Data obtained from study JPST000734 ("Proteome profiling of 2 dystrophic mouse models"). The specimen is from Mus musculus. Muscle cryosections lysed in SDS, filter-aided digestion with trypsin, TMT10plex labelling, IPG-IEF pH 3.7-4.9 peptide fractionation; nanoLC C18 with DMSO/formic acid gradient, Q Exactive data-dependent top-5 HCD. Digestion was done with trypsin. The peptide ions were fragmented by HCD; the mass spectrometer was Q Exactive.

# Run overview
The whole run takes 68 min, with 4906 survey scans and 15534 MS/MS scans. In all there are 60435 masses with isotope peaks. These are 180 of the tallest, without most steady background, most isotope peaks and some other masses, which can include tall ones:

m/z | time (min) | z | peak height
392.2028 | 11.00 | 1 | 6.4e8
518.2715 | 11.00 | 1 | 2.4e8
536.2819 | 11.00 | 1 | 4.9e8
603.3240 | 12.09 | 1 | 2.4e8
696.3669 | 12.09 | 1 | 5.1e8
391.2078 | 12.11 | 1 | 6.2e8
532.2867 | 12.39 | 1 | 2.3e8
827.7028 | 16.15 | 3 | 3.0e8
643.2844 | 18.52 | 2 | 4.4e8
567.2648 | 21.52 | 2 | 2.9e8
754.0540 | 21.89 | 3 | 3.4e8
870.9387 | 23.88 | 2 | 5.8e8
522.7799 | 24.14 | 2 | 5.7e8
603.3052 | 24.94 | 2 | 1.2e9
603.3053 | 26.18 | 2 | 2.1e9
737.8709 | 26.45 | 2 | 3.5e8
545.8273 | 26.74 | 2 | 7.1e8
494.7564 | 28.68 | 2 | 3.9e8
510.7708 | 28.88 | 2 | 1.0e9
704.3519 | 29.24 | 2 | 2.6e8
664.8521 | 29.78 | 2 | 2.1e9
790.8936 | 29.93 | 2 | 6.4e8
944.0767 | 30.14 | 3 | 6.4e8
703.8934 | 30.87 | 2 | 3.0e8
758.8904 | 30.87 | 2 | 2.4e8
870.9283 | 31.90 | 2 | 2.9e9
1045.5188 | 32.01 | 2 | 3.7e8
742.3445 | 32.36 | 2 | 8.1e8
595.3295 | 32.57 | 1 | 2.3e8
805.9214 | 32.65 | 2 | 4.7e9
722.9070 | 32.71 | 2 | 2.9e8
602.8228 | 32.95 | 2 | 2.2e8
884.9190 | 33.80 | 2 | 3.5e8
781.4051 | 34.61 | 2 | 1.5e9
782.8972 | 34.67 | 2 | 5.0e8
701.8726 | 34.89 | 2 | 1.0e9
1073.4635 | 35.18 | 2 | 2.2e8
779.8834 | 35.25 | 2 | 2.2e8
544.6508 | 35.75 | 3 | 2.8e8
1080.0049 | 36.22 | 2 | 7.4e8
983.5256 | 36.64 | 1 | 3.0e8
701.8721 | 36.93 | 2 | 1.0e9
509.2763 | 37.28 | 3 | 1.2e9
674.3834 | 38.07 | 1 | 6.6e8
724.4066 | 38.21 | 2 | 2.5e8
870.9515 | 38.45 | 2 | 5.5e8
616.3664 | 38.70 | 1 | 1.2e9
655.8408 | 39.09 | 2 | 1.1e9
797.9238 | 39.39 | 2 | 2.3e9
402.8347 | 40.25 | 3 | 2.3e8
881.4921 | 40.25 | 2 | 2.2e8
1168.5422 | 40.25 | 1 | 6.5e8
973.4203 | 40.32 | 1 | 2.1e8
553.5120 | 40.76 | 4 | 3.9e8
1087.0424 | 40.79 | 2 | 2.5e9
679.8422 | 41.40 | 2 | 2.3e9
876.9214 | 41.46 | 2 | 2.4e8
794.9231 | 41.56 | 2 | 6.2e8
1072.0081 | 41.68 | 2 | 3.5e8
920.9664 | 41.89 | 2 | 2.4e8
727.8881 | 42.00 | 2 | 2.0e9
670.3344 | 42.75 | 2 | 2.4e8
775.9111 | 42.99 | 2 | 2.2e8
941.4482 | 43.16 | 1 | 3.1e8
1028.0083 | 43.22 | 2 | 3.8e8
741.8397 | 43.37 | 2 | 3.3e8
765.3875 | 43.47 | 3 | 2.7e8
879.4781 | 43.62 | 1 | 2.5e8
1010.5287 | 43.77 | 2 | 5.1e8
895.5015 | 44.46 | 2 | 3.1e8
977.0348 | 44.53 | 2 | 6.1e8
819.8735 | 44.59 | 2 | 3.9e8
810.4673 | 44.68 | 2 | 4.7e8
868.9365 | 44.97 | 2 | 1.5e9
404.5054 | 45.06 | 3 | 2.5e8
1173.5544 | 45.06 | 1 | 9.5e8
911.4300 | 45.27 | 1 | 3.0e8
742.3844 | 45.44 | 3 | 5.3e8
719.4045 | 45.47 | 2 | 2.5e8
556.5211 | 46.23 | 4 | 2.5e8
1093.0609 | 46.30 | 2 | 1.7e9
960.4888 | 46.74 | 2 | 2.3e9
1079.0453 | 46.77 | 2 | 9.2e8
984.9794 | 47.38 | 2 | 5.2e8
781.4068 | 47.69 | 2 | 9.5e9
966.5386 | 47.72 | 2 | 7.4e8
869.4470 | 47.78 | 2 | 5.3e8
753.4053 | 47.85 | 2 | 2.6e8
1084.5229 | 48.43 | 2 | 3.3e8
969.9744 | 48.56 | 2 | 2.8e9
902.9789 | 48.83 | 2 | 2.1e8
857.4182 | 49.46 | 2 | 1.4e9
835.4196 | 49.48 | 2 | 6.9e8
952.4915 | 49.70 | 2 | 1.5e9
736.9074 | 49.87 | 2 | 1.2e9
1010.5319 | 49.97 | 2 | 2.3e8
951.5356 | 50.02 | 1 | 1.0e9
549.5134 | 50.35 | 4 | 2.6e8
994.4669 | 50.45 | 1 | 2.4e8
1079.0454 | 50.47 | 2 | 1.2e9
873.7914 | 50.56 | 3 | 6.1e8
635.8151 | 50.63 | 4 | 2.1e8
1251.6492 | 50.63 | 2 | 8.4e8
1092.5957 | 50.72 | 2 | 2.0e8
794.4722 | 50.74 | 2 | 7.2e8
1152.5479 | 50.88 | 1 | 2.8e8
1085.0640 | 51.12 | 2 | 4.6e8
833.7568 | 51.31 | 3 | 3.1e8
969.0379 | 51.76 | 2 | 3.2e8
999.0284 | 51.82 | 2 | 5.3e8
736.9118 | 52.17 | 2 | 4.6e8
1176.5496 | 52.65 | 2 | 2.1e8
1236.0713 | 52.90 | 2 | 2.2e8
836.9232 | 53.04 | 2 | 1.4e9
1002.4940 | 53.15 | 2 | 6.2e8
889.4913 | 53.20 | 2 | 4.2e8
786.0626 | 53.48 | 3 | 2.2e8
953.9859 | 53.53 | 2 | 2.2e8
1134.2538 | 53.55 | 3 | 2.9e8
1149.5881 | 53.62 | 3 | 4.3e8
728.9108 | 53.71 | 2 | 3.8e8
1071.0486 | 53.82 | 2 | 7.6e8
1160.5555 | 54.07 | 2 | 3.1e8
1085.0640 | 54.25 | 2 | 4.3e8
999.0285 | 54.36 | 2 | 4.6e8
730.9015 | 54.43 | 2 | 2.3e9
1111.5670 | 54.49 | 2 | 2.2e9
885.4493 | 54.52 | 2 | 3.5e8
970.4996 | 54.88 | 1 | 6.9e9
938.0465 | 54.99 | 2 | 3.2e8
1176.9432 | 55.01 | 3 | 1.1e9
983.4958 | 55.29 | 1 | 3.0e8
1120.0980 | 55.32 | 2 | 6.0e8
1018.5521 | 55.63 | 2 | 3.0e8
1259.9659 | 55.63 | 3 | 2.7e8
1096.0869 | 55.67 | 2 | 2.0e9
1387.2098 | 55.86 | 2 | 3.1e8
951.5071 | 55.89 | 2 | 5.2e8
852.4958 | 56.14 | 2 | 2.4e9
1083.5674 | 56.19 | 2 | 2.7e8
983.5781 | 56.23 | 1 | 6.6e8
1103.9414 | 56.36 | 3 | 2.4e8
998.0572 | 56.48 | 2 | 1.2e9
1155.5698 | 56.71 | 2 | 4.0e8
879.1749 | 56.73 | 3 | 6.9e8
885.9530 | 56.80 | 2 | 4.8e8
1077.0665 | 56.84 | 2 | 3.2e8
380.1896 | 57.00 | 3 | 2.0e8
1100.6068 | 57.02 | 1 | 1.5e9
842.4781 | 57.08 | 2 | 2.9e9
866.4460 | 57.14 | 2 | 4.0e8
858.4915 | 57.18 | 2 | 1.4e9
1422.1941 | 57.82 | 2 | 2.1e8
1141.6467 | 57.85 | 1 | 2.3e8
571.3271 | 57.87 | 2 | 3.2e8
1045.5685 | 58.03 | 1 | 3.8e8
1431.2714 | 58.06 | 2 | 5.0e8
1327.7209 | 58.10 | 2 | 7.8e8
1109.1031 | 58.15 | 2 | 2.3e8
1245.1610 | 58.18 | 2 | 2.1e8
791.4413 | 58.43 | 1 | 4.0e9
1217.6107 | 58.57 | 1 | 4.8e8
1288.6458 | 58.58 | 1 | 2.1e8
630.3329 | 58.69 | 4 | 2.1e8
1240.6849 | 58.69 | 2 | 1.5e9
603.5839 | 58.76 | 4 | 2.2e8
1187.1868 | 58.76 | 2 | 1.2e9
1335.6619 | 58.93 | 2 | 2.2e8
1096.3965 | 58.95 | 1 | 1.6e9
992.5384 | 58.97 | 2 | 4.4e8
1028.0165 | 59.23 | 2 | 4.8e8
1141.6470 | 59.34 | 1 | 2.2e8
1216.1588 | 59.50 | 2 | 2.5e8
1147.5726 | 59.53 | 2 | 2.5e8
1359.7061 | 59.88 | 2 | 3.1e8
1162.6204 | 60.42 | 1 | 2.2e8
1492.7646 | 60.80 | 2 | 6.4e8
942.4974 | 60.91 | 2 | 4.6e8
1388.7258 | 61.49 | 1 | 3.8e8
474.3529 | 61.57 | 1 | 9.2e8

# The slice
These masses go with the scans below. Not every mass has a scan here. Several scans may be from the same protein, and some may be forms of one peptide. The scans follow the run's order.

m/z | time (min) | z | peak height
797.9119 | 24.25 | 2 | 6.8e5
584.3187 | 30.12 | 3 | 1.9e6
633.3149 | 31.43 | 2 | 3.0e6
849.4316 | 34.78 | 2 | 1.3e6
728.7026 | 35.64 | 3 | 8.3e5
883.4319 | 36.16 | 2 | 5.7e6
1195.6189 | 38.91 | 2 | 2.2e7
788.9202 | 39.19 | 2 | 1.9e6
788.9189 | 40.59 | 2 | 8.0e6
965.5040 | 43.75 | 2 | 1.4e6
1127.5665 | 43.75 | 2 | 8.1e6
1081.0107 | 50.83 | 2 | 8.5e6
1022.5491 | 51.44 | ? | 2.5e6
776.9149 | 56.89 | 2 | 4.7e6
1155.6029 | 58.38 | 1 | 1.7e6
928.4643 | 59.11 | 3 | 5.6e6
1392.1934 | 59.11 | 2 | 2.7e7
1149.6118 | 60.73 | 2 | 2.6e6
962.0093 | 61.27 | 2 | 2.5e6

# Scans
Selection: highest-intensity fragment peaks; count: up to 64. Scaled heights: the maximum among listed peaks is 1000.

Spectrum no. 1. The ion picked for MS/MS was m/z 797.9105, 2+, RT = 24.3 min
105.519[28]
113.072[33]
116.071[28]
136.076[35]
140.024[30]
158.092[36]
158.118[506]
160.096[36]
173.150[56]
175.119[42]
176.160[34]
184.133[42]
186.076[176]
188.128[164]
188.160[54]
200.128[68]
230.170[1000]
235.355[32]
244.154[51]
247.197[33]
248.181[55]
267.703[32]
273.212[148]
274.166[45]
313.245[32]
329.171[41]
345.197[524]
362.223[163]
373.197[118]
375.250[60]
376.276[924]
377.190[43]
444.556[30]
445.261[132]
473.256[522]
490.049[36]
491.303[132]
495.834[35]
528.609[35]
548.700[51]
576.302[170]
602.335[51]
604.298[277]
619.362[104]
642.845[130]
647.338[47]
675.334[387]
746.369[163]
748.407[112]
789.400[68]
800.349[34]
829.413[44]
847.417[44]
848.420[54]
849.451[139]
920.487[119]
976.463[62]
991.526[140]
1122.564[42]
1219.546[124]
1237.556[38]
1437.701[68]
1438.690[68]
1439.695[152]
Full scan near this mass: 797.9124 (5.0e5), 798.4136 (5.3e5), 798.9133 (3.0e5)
Peak identities:
376.276,y1
491.303,y2
619.362,y3
748.407,y4
849.451,y5
920.487,y6
991.526,y7
1122.564,y8
345.197,b1
473.256,b2
604.298,b3
675.334,b4
746.369,b5
847.417,b6
976.463,b7
1219.546,b9
602.335,y3-17
829.413,b6-18
445.261,a2
576.302,a3
647.338,a4
789.400,parent-17^2
230.170,whole tag
Call: (+229.16)-DQMAATEQDK(+229.16)
Probability correct: 99%
Other possibilities: none close
Protein: Sarcoplasmic/endoplasmic reticulum calcium ATPase 1 (Atp2a1, Q8R429)

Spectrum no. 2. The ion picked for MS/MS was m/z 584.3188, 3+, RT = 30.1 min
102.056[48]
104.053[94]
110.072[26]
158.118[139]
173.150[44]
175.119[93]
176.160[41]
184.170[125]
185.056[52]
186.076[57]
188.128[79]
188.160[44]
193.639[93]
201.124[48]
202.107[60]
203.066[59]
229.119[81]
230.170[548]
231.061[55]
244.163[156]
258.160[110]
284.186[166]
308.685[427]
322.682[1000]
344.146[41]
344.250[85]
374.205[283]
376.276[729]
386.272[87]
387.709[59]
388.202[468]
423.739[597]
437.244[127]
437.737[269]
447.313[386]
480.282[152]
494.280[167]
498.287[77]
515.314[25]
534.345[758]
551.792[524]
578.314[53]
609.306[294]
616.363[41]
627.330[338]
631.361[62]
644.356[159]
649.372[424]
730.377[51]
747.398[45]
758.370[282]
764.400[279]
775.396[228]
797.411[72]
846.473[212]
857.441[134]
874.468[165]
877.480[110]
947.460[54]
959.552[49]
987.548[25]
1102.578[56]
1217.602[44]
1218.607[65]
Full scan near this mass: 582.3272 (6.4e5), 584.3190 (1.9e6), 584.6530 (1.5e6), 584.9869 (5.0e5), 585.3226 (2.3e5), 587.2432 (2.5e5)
Peak identities:
376.276,y1
447.313,y2
534.345,y3
649.372,y4
764.400,y5
877.480,y6
386.272,b1
193.639,b1^2
515.314,b2
258.160,b2^2
644.356,b3
322.682,b3^2
775.396,b4
388.202,b4^2
874.468,b5
437.737,b5^2
987.548,b6
494.280,b6^2
1102.578,b7
551.792,b7^2
1217.602,b8
609.306,b8^2
631.361,y4-18
498.287,b2-17
627.330,b3-17
758.370,b4-17
857.441,b5-17
616.363,a3
747.398,a4
846.473,a5
959.552,a6
578.314,parent-18^3
185.056,internal-DS-18
201.124,internal-LD-28
203.066,internal-DS
229.119,internal-LD
231.061,internal-DD
344.146,internal-LDD
102.056,immonium E
104.053,immonium M
230.170,whole tag
1218.607,b8 13C
Call: (+229.16)-REEMVLDDSAK(+229.16)
Probability correct: 99%
Other possibilities: none close
Protein: Sarcoplasmic/endoplasmic reticulum calcium ATPase 1 (Atp2a1, Q8R429)

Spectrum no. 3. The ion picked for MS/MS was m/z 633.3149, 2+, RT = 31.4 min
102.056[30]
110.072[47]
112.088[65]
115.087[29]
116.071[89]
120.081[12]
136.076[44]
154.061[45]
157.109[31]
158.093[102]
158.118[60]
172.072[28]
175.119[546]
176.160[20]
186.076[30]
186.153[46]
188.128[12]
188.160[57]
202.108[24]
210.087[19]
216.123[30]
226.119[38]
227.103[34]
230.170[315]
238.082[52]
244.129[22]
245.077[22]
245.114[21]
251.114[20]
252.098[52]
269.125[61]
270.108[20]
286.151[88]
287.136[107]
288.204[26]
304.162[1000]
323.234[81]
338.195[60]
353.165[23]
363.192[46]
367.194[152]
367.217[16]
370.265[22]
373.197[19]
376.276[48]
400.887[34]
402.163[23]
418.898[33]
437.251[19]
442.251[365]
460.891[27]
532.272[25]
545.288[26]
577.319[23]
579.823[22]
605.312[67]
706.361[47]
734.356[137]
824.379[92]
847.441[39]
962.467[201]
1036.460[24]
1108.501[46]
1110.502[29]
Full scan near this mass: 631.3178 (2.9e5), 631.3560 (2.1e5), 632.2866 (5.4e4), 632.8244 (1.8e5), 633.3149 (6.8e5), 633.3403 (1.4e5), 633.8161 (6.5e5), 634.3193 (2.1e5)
Peak identities:
175.119,y1
304.162,y2
532.272,y4
824.379,y6
442.251,b2
605.312,b3
734.356,b4
847.441,b5
962.467,b6
157.109,y1-18
158.093,y1-17
286.151,y2-18
287.136,y2-17
402.163,y3-17
577.319,a3
706.361,a4
245.077,internal-DE
102.056,immonium E
112.088,immonium R-17
136.076,immonium Y
230.170,whole tag
Call: (+229.16)-PDYELDER
Probability correct: 99%
Other possibilities: none close
Protein: Titin (Ttn, A2ASS6)

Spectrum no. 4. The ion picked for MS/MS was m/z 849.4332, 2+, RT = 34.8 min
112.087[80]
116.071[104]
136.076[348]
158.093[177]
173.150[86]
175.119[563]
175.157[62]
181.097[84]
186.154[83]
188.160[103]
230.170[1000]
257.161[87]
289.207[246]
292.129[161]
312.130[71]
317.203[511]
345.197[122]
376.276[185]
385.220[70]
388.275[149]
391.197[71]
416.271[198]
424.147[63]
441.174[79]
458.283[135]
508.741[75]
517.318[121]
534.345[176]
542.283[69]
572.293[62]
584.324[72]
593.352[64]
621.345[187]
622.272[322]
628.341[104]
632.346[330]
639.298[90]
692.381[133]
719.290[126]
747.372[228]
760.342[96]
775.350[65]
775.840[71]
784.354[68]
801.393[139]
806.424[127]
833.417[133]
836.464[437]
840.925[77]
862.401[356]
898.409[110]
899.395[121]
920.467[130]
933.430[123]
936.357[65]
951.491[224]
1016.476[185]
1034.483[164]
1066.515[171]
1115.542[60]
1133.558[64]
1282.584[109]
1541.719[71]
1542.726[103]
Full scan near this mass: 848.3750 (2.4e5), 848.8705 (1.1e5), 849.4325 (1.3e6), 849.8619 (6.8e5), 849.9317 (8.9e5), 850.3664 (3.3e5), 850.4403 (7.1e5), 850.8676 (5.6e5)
Peak identities:
175.119,y1
836.464,y7
951.491,y8
1066.515,y9
1282.584,y11
317.203,b1
416.271,b2
517.318,b3
632.346,b4
747.372,b5
862.401,b6
933.430,b7
1034.483,b8
1133.558,b9
158.093,y1-17
257.161,y2-17
385.220,y3-17
1016.476,b8-18
1115.542,b9-18
289.207,a1
388.275,a2
840.925,parent-17^2
292.129,internal-YQ
391.197,internal-VYQ
112.087,immonium R-17
136.076,immonium Y
230.170,whole tag
Call: (+229.16)-SVTDDDATVYQVR
Probability correct: 99%
Other possibilities: none close
Protein: Titin (Ttn, A2ASS6)

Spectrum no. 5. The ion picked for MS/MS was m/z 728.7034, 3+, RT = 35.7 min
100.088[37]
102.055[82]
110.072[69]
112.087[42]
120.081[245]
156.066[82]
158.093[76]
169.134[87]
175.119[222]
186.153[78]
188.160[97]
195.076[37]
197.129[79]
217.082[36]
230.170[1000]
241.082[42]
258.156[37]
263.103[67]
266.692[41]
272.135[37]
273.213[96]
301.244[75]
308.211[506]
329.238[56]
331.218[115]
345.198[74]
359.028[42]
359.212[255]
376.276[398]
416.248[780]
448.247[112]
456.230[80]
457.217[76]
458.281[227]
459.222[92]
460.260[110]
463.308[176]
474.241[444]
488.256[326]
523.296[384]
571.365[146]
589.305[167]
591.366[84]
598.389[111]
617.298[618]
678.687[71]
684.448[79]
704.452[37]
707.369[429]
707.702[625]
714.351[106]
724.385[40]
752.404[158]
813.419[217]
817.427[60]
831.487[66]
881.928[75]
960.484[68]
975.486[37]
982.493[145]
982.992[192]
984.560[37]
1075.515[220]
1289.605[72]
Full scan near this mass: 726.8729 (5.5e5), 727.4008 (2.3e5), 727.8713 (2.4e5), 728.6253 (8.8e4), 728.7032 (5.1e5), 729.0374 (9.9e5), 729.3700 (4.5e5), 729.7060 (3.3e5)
Peak identities:
376.276,y1
266.692,y2^2
448.247,y5^2
359.212,b1
488.256,b2
617.298,b3
714.351,b4
813.419,b5
960.484,b6
1075.515,b7
1289.605,b9
831.487,y5-64
416.248,y5-64^2
331.218,a1
460.260,a2
589.305,a3
707.369,parent-64^3
459.222,internal-PVFD
102.055,immonium E
112.087,immonium R-17
120.081,immonium F
230.170,whole tag
707.702,parent-64^3 13C
Call: (+229.16)-EEEPVFDVDSEM(+15.99)RK(+229.16)
Probability correct: 99%
Other possibilities: none close
Protein: Titin (Ttn, A2ASS6)

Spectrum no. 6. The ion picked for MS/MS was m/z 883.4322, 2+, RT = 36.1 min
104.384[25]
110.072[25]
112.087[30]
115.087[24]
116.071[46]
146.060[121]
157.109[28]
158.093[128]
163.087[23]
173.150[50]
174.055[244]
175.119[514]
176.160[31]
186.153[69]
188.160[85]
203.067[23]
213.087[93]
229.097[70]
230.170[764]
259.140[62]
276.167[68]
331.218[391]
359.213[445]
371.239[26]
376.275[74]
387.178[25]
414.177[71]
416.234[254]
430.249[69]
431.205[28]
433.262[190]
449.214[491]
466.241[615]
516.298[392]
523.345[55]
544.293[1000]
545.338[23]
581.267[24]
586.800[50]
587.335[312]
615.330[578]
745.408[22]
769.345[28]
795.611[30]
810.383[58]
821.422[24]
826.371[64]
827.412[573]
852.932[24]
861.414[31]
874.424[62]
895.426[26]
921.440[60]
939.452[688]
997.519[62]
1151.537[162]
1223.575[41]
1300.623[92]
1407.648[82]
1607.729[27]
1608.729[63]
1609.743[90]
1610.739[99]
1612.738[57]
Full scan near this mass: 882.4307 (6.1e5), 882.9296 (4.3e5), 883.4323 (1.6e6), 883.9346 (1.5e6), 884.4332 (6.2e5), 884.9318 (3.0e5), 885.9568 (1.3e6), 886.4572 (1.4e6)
Peak identities:
175.119,y1
276.167,y2
466.241,y3
581.267,y4
769.345,y6
826.371,y7
939.452,y8
1151.537,y10
1407.648,y13
359.213,b1
416.234,b2
544.293,b3
615.330,b4
827.412,b6
997.519,b8
1300.623,b11
157.109,y1-18
158.093,y1-17
259.140,y2-17
449.214,y3-17
921.440,y8-18
810.383,b6-17
331.218,a1
516.298,a3
587.335,a4
874.424,parent-18^2
203.067,internal-SD
213.087,internal-PD
112.087,immonium R-17
230.170,whole tag
Call: (+229.16)-EGQAPDLGTSDW(+3.99)TR
Probability correct: 90%
Other possibilities: none close
Protein: Microtubule-associated protein tau (Mapt, P10637)

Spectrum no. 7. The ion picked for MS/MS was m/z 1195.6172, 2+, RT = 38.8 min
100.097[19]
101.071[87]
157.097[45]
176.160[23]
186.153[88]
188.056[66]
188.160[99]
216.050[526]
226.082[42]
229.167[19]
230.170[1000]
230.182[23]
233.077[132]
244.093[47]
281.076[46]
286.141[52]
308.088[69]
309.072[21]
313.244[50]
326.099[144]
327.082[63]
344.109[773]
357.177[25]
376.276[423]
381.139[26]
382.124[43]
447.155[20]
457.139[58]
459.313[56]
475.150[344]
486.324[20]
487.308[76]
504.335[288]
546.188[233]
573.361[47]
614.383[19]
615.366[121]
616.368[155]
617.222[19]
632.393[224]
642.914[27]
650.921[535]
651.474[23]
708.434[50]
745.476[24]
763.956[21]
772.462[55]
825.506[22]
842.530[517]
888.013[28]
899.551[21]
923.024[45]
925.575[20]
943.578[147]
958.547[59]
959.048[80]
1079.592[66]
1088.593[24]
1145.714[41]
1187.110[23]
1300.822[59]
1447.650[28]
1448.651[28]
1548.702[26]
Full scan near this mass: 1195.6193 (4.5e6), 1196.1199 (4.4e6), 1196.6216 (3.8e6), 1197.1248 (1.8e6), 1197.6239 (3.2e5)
Peak identities:
376.276,y1
504.335,y2
632.393,y3
745.476,y4
842.530,y5
943.578,y6
1447.650,b10
1548.702,b11
486.324,y2-18
487.308,y2-17
614.383,y3-18
615.366,y3-17
825.506,y5-17
925.575,y6-18
1187.110,parent-17^2
101.071,immonium Q
230.170,whole tag
1448.651,b10 13C
Call: (+229.16)-DQMAATEQDK(+100.02)TPLQQK(+229.16)
Probability correct: 35%
Other possibilities: none close
Protein: Sarcoplasmic/endoplasmic reticulum calcium ATPase 1 (Atp2a1, Q8R429), if the peptide is right

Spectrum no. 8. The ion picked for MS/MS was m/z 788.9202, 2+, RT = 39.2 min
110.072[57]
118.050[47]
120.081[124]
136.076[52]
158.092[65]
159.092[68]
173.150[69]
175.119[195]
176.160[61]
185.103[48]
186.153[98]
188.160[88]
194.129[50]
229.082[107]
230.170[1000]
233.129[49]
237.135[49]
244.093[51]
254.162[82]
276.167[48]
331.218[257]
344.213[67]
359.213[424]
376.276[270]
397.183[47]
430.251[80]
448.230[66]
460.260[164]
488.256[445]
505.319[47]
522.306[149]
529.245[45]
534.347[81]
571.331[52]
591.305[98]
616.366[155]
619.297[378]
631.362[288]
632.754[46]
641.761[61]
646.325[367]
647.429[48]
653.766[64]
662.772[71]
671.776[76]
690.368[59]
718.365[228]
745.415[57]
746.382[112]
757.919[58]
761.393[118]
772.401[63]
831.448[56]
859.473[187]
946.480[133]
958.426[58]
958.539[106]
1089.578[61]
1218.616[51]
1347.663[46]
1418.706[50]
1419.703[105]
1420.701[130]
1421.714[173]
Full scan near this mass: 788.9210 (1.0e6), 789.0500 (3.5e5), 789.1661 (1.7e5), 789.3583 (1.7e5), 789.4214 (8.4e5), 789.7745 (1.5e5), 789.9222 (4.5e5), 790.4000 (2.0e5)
Peak identities:
376.276,y1
534.347,y3
631.362,y4
746.382,y5
859.473,y6
958.539,y7
1089.578,y8
1218.616,y9
359.213,b1
488.256,b2
619.297,b3
718.365,b4
831.448,b5
946.480,b6
331.218,a1
460.260,a2
591.305,a3
690.368,a4
230.170,whole tag
Call: (+229.16)-EEMVLDD(-18.01)SAK(+229.16)
Probability correct: 90%
Other possibilities: none close
Protein: Sarcoplasmic/endoplasmic reticulum calcium ATPase 1 (Atp2a1, Q8R429)

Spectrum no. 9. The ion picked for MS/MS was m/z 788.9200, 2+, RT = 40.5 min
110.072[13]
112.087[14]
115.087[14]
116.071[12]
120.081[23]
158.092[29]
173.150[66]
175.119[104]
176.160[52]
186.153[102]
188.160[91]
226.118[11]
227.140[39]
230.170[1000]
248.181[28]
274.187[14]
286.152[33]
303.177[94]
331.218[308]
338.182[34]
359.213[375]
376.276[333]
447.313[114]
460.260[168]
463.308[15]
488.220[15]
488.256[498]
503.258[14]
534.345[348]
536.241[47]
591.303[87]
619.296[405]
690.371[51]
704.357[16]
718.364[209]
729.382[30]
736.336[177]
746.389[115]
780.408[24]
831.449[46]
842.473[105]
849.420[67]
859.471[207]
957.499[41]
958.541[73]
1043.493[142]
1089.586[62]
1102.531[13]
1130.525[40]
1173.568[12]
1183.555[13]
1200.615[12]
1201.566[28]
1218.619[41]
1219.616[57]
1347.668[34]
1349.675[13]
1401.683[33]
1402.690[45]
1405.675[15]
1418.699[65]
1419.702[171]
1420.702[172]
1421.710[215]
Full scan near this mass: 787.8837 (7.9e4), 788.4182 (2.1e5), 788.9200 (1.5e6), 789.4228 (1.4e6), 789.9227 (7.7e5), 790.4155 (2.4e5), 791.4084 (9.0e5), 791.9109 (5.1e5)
Peak identities:
376.276,y1
447.313,y2
534.345,y3
746.389,y5
859.471,y6
958.541,y7
1089.586,y8
1218.619,y9
359.213,b1
488.256,b2
619.296,b3
718.364,b4
831.449,b5
1043.493,b7
1130.525,b8
1201.566,b9
1200.615,y9-18
1183.555,b9-18
331.218,a1
460.260,a2
591.303,a3
690.371,a4
1102.531,a8
1173.568,a9
780.408,parent-17^2
230.170,whole tag
1219.616,y9 13C
Call: (+229.16)-EEMVLD(-18.01)DSAK(+229.16)
Probability correct: 45%
Other possibilities: (+229.16)-EEMVLDD(-18.01)SAK(+229.16), 45%
Protein: Sarcoplasmic/endoplasmic reticulum calcium ATPase 1 (Atp2a1, Q8R429)

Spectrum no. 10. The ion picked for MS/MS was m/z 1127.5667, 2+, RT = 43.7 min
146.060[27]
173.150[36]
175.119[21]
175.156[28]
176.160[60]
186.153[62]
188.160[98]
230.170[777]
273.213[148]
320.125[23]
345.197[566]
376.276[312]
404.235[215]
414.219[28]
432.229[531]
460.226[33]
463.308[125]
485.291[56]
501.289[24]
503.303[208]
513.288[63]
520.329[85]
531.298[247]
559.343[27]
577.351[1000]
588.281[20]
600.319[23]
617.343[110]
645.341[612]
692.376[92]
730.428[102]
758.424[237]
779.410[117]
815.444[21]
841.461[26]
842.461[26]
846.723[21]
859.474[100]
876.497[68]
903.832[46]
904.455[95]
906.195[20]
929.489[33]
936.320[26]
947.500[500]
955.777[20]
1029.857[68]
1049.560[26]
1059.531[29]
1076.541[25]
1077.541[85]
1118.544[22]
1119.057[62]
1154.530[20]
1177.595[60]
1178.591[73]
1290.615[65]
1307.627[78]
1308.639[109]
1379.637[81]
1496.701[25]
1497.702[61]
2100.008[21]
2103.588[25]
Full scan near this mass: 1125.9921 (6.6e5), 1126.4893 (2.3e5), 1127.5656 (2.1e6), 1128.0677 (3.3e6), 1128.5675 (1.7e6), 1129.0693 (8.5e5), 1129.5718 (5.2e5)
Peak identities:
376.276,y1
463.308,y2
520.329,y3
577.351,y4
692.376,y5
779.410,y6
947.500,y8
1076.541,y9
1177.595,y10
1496.701,y12
345.197,b1
432.229,b2
531.298,b3
645.341,b4
758.424,b5
859.474,b6
1077.541,b7
1178.591,b8
1307.627,b9
559.343,y4-18
929.489,y8-18
414.219,b2-18
513.288,b3-18
841.461,b6-18
1059.531,b7-18
1290.615,b9-17
404.235,a2
503.303,a3
617.343,a4
730.428,a5
1119.057,parent-17^2
320.125,internal-TW(+31.99)
230.170,whole tag
842.461,b6-18 13C
1308.639,b9 13C
Call: (+229.16)-DSVNLTW(+31.99)TEPASDGGSK(+229.16)
Probability correct: 90%
Other possibilities: none close
Protein: Titin (Ttn, A2ASS6)

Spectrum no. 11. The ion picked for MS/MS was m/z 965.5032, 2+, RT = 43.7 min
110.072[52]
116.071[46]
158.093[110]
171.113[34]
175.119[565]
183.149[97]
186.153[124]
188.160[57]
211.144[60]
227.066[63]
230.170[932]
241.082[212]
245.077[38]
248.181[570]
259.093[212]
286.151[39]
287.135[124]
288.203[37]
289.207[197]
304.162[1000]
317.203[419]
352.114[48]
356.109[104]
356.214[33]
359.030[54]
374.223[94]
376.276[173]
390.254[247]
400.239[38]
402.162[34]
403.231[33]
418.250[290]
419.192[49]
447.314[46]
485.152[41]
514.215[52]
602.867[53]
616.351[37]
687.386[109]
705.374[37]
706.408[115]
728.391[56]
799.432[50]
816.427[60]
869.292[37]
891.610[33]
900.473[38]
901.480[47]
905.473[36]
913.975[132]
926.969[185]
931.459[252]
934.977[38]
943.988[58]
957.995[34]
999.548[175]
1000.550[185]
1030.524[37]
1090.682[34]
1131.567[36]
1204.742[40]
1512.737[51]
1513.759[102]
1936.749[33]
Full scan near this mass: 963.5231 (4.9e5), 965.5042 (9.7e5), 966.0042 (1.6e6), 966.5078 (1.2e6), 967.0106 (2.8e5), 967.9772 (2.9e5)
Peak identities:
175.119,y1
304.162,y2
419.192,y3
728.391,y6
799.432,y7
900.473,y8
999.548,y9
317.203,b1
418.250,b2
616.351,b4
687.386,b5
816.427,b6
931.459,b7
1030.524,b8
1131.567,b9
158.093,y1-17
286.151,y2-18
287.135,y2-17
402.162,y3-17
400.239,b2-18
289.207,a1
390.254,a2
183.149,internal-PL-28
211.144,internal-PL
227.066,internal-ED-18
245.077,internal-ED
514.215,internal-PTAED
230.170,whole tag
1000.550,y9 13C
Call: (+229.16)-STPTAEDVTAPLVDER
Probability correct: 99%
Other possibilities: none close
Protein: Microtubule-associated protein tau (Mapt, P10637)

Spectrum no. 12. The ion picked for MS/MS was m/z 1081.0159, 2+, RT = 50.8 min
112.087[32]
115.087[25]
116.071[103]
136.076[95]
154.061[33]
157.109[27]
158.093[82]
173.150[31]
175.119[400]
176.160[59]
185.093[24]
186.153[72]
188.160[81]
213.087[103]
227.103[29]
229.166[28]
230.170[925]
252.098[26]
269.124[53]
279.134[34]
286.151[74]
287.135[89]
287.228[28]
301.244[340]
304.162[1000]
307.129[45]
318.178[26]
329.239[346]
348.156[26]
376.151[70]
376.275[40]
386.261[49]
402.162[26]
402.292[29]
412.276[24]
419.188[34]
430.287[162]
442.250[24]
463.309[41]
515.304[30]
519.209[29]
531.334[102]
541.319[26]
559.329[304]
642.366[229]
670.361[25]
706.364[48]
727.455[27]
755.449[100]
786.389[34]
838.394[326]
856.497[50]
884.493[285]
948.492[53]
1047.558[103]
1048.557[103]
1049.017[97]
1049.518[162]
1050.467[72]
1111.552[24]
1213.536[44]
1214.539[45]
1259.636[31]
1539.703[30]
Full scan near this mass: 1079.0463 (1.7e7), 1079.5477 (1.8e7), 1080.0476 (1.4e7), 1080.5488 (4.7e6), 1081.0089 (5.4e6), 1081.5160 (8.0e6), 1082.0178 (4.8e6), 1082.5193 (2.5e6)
Peak identities:
175.119,y1
304.162,y2
419.188,y3
838.394,y6
1050.467,y8
1213.536,y9
329.239,b1
430.287,b2
559.329,b3
706.364,b4
948.492,b6
1111.552,b7
157.109,y1-18
158.093,y1-17
286.151,y2-18
287.135,y2-17
402.162,y3-17
412.276,b2-18
541.319,b3-18
642.366,b4-64
755.449,b5-64
884.493,b6-64
1047.558,b7-64
1259.636,b9-64
301.244,a1
402.292,a2
531.334,a3
1049.017,parent-64^2
185.093,internal-PD-28
213.087,internal-PD
279.134,internal-YE(+14.02)-28
307.129,internal-YE(+14.02)
376.151,internal-YPD
519.209,internal-EM(+15.99)LE
112.087,immonium R-17
136.076,immonium Y
230.170,whole tag
1048.557,b7-64 13C
1049.518,parent-64^2 13C
1214.539,y9 13C
Call: (+229.16)-VTEM(+15.99)LEYPDYE(+14.02)LDER
Probability correct: 85%
Other possibilities: none close
Protein: Titin (Ttn, A2ASS6)

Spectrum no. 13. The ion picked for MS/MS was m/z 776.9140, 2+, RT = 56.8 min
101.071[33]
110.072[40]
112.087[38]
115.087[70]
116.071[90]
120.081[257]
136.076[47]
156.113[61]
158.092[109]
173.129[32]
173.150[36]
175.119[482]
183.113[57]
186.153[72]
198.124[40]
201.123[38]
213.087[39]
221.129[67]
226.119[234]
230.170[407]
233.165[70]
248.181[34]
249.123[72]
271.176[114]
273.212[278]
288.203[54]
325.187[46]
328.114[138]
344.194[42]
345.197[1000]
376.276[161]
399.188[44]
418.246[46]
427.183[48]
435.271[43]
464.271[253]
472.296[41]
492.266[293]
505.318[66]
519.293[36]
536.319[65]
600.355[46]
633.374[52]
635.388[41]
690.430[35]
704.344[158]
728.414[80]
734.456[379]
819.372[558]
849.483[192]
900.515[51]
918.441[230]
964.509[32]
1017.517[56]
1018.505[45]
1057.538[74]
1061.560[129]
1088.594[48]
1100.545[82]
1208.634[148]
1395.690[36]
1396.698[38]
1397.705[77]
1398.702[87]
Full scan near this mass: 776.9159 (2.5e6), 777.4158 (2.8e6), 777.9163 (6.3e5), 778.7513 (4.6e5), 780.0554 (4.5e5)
Peak identities:
175.119,y1
288.203,y2
435.271,y3
536.319,y4
635.388,y5
734.456,y6
849.483,y7
964.509,y8
1061.560,y9
1208.634,y10
345.197,b1
492.266,b2
704.344,b4
819.372,b5
918.441,b6
1017.517,b7
158.092,y1-17
271.176,y2-17
418.246,y3-17
519.293,y4-17
1100.545,b8-18
464.271,a2
173.129,internal-VT-28
183.113,internal-VT-18
201.123,internal-VT
213.087,internal-PD
221.129,internal-TF-28
249.123,internal-TF
328.114,internal-PDD
427.183,internal-PDDV
112.087,immonium R-17
120.081,immonium F
230.170,whole tag
Call: (+229.16)-DFPDDVVTFIR
Probability correct: 99%
Other possibilities: none close
Protein: Semaphorin-3C (Sema3c, Q62181)

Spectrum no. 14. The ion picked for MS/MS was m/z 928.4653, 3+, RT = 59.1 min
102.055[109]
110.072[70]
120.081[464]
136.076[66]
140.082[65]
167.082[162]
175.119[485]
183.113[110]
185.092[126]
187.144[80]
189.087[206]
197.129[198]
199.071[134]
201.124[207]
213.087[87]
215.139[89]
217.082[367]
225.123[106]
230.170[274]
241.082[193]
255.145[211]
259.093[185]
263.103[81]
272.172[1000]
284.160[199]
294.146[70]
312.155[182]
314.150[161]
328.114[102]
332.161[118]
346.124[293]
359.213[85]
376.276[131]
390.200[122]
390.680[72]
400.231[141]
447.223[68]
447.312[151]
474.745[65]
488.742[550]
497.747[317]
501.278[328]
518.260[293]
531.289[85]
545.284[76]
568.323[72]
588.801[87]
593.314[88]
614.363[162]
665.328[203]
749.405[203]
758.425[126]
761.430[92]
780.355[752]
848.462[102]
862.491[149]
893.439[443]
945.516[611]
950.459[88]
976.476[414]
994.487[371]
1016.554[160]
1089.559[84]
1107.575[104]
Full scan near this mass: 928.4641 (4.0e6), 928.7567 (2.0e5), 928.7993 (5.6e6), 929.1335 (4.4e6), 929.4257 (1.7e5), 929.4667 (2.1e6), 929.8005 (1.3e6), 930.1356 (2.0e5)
Peak identities:
175.119,y1
272.172,y2
400.231,y3
501.278,y4
614.363,y5
761.430,y6
848.462,y7
945.516,y8
1016.554,y9
390.200,b1
518.260,b2
665.328,b3
780.355,b4
893.439,b5
994.487,b6
1107.575,b7
255.145,y2-17
976.476,b6-18
1089.559,b7-18
167.082,internal-PS-18
183.113,internal-LS-18
185.092,internal-PS
187.144,internal-LT-28
189.087,internal-SE-28
197.129,internal-LT-18
199.071,internal-SE-18
201.124,internal-LS
215.139,internal-LT
217.082,internal-SE
241.082,internal-EE-18
259.093,internal-EE
263.103,internal-FD
314.150,internal-PSF-18
328.114,internal-SEE-18
332.161,internal-PSF
346.124,internal-SEE
102.055,immonium E
120.081,immonium F
230.170,whole tag
Call: (+229.16)-C(+57.02)QFDLTLSEELSDAPSFITQPR
Probability correct: 99%
Other possibilities: none close
Protein: Titin (Ttn, A2ASS6)

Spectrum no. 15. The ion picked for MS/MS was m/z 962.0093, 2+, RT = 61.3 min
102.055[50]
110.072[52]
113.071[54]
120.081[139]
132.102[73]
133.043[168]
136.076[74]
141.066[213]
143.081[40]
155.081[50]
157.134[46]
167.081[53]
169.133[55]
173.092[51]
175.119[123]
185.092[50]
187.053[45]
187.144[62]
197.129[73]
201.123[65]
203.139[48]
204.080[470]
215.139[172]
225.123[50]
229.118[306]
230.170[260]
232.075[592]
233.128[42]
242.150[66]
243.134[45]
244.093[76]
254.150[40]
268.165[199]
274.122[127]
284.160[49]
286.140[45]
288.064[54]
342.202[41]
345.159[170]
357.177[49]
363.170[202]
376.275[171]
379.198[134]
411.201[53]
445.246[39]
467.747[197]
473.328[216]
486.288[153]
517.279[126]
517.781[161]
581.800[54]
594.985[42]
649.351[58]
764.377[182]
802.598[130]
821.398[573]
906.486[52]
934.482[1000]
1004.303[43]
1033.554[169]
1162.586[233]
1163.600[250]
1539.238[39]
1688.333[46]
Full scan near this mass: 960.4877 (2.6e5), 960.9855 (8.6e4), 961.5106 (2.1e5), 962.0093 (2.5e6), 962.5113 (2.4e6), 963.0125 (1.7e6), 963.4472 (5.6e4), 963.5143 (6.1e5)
Peak identities:
132.102,y1
203.139,y2
363.170,y3
486.288,b3
649.351,b4
764.377,b5
821.398,b6
934.482,b7
1033.554,b8
1162.586,b9
345.159,y3-18
906.486,a7
286.140,internal-DGL
342.202,internal-LVE
102.055,immonium E
133.043,immonium C(cam)
136.076,immonium Y
230.170,whole tag
1163.600,b9 13C
Call: (+229.16)-AGQYDGLVELATIC(+57.02)AL
Probability correct: 99%
Other possibilities: none close
Protein: Sarcoplasmic/endoplasmic reticulum calcium ATPase 1 (Atp2a1, Q8R429)

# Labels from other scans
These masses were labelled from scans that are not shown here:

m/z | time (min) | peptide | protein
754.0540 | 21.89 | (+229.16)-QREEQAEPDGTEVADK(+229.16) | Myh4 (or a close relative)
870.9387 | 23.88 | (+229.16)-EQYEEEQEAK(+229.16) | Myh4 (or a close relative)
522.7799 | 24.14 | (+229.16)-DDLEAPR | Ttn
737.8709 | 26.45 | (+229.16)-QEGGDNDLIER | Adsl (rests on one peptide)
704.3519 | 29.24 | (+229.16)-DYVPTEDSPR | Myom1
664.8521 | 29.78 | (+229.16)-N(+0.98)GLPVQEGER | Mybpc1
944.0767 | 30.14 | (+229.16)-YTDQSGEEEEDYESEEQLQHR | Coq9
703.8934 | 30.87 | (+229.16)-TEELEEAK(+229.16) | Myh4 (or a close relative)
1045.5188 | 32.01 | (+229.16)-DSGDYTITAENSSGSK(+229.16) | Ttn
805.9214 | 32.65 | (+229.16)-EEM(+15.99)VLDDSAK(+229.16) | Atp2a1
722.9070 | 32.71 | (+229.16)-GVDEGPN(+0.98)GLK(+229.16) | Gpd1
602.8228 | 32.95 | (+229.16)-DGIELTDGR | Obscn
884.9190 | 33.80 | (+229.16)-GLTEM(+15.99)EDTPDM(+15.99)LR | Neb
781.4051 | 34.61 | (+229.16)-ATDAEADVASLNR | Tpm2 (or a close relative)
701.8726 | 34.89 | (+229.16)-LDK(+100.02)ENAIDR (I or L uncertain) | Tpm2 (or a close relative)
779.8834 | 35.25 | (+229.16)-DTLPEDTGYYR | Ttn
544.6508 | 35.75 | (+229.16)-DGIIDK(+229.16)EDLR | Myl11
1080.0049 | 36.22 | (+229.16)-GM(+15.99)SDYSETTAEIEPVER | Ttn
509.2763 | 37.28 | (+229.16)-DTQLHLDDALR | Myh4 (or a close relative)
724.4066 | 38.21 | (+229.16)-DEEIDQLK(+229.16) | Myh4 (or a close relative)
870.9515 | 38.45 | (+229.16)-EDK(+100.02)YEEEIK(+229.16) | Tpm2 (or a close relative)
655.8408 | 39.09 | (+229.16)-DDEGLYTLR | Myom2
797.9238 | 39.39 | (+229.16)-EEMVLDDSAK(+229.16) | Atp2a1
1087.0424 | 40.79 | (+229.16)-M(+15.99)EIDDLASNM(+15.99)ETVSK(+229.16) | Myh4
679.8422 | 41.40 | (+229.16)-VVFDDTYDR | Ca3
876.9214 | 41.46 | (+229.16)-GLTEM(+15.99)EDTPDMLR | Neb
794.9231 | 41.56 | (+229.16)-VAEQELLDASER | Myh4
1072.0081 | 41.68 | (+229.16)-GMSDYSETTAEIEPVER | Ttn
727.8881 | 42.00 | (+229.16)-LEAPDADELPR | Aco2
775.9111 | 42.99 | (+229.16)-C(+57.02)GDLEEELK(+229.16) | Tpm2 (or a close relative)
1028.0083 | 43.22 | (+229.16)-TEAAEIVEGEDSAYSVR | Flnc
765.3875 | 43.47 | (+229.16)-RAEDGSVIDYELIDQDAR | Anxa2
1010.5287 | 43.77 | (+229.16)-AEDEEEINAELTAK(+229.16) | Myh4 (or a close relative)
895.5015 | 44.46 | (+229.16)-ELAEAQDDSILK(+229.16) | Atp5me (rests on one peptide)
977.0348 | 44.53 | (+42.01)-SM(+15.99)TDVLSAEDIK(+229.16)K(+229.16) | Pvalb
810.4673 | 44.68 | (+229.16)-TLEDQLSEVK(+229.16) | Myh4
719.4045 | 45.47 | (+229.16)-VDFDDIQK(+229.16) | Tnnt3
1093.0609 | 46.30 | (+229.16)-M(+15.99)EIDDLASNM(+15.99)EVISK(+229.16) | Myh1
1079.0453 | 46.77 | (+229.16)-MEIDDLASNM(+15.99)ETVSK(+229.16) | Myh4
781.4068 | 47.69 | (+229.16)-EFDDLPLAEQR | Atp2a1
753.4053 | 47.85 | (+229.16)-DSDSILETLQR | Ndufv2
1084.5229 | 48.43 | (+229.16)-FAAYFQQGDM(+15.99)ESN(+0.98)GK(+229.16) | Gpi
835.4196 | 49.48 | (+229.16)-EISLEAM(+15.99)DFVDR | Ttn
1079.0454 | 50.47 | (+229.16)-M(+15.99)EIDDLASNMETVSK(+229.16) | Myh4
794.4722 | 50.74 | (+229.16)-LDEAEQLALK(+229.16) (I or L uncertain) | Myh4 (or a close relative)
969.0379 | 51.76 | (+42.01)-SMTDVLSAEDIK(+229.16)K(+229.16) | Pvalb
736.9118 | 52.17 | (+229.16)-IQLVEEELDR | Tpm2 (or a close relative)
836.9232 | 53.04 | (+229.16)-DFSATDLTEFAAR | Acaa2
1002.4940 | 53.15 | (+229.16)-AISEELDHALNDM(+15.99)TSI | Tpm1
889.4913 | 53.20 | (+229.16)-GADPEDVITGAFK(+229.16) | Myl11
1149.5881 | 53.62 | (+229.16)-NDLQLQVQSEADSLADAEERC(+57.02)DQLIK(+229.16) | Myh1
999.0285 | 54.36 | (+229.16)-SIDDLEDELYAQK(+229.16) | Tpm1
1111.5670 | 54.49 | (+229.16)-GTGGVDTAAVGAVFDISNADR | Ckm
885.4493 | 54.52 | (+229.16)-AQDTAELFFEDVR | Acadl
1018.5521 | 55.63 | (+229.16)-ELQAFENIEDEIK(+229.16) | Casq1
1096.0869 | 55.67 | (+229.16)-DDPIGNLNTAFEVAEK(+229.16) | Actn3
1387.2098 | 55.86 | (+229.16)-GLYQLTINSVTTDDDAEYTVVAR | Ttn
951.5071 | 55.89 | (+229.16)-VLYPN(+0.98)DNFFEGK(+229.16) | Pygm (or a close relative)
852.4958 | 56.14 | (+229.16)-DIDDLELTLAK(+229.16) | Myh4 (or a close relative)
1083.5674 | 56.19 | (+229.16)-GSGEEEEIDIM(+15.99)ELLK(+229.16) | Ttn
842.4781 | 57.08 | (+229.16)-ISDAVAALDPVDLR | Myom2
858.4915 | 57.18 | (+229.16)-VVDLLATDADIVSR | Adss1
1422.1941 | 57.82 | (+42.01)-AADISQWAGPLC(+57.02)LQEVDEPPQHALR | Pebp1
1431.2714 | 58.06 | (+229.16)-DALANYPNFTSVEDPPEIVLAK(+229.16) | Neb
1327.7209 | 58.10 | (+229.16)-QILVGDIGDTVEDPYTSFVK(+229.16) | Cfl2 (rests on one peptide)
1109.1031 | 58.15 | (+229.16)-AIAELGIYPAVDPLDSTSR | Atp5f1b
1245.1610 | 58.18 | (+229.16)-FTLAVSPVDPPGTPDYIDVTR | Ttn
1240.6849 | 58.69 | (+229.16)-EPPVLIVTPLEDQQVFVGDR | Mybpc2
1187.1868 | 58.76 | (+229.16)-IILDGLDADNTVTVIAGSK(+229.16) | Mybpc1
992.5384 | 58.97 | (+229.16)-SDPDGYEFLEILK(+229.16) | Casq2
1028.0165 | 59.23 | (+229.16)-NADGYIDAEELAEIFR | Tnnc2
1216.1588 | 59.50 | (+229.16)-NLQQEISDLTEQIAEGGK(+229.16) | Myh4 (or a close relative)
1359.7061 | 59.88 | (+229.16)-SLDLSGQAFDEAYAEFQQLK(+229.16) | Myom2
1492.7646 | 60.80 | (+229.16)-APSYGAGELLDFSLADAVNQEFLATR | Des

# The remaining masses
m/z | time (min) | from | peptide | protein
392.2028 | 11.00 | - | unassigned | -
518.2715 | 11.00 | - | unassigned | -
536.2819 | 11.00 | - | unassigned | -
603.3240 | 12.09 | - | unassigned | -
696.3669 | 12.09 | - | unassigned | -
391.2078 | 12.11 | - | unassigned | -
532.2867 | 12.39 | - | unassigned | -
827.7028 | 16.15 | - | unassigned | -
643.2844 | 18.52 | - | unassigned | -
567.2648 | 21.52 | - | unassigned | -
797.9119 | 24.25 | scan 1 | (+229.16)-DQMAATEQDK(+229.16) | Atp2a1
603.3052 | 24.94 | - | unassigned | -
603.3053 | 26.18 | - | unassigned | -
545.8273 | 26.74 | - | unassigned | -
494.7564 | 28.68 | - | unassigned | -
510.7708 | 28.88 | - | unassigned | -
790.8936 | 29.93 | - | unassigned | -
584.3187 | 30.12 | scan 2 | (+229.16)-REEMVLDDSAK(+229.16) | Atp2a1
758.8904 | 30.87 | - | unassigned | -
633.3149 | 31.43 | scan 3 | (+229.16)-PDYELDER | Ttn
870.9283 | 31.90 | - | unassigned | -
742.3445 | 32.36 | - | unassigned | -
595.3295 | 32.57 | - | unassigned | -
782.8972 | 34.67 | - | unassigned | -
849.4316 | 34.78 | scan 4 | (+229.16)-SVTDDDATVYQVR | Ttn
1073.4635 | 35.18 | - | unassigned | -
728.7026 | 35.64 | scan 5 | (+229.16)-EEEPVFDVDSEM(+15.99)RK(+229.16) | Ttn
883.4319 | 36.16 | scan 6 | (+229.16)-EGQAPDLGTSDW(+3.99)TR | Mapt
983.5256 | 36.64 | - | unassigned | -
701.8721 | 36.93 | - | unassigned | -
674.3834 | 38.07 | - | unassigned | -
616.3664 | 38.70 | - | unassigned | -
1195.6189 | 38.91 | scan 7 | (+229.16)-DQMAATEQDK(+100.02)TPLQQK(+229.16) (only a guess) | Atp2a1, if the peptide is right
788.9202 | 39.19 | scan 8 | (+229.16)-EEMVLDD(-18.01)SAK(+229.16) | Atp2a1
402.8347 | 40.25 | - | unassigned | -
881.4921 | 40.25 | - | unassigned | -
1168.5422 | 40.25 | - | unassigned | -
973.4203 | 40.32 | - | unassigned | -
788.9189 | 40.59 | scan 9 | (+229.16)-EEMVLD(-18.01)DSAK(+229.16) (site uncertain) | Atp2a1
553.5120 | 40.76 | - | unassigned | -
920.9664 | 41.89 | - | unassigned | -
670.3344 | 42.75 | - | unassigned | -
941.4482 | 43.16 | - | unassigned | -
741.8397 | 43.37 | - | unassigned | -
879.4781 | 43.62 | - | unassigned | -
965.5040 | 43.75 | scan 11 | (+229.16)-STPTAEDVTAPLVDER | Mapt
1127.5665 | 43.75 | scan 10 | (+229.16)-DSVNLTW(+31.99)TEPASDGGSK(+229.16) | Ttn
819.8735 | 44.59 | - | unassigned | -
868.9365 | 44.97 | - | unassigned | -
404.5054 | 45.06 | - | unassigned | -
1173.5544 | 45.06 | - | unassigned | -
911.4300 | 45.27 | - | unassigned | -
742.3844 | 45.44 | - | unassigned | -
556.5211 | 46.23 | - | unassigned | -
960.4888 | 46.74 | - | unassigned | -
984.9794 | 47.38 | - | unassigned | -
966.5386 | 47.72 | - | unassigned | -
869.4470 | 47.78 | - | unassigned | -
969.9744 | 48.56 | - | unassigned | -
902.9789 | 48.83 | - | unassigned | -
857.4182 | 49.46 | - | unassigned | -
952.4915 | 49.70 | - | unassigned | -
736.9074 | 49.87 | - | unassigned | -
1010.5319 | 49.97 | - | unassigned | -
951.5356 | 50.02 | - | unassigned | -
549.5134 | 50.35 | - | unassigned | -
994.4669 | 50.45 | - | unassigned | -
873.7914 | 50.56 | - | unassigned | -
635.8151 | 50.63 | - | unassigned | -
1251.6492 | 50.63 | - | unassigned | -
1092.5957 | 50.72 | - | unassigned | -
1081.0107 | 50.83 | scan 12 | (+229.16)-VTEM(+15.99)LEYPDYE(+14.02)LDER | Ttn
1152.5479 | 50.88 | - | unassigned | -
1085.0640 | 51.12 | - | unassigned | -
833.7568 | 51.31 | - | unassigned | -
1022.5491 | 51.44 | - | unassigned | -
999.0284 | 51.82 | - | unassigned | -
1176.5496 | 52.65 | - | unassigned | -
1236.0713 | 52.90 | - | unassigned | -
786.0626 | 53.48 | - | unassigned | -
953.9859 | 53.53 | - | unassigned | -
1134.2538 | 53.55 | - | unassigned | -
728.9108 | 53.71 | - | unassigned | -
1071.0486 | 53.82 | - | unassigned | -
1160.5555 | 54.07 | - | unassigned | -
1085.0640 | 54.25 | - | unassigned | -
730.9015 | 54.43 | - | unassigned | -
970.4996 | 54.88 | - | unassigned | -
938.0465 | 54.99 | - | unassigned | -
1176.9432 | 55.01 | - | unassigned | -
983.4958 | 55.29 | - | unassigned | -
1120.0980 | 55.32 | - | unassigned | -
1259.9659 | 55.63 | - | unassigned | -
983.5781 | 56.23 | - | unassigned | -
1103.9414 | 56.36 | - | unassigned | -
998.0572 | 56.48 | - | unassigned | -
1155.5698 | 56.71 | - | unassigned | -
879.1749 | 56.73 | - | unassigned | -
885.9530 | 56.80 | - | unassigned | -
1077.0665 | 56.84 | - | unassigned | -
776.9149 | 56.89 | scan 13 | (+229.16)-DFPDDVVTFIR | Sema3c
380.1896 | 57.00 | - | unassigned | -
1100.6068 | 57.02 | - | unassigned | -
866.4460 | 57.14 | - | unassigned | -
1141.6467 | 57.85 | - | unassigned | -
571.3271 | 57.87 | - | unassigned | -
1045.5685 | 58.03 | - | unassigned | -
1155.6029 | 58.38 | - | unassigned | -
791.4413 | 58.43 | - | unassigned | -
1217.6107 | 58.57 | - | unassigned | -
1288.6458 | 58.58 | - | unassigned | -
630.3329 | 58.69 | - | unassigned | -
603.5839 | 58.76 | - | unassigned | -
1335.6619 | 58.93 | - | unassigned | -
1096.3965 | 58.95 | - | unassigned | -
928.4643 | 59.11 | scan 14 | (+229.16)-C(+57.02)QFDLTLSEELSDAPSFITQPR | Ttn
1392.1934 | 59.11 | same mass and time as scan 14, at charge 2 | (+229.16)-C(+57.02)QFDLTLSEELSDAPSFITQPR | Ttn
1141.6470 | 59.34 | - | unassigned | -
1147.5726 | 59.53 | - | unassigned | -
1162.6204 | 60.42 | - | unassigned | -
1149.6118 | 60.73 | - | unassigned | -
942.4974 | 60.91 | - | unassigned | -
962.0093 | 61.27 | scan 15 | (+229.16)-AGQYDGLVELATIC(+57.02)AL | Atp2a1
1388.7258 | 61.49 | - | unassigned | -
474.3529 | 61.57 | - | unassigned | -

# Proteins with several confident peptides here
- Scans 1, 2, 8, 9 and 15: 4 peptides of Sarcoplasmic/endoplasmic reticulum calcium ATPase 1 (Atp2a1, Q8R429). These scans cover residues 237-246, 404-419 and 573-583 of its 994 residues. Scan 7 may belong here too.
- Scans 3, 4, 5, 10, 12 and 14: 6 peptides of Titin (Ttn, A2ASS6). These scans cover residues 27970-27983, 31916-31930, 32780-32792, 32925-32941 and 34909-34930 of its 35213 residues.
- Scans 6 and 11: 2 peptides of Microtubule-associated protein tau (Mapt, P10637). These scans cover residues 57-72 and 117-130 of its 733 residues.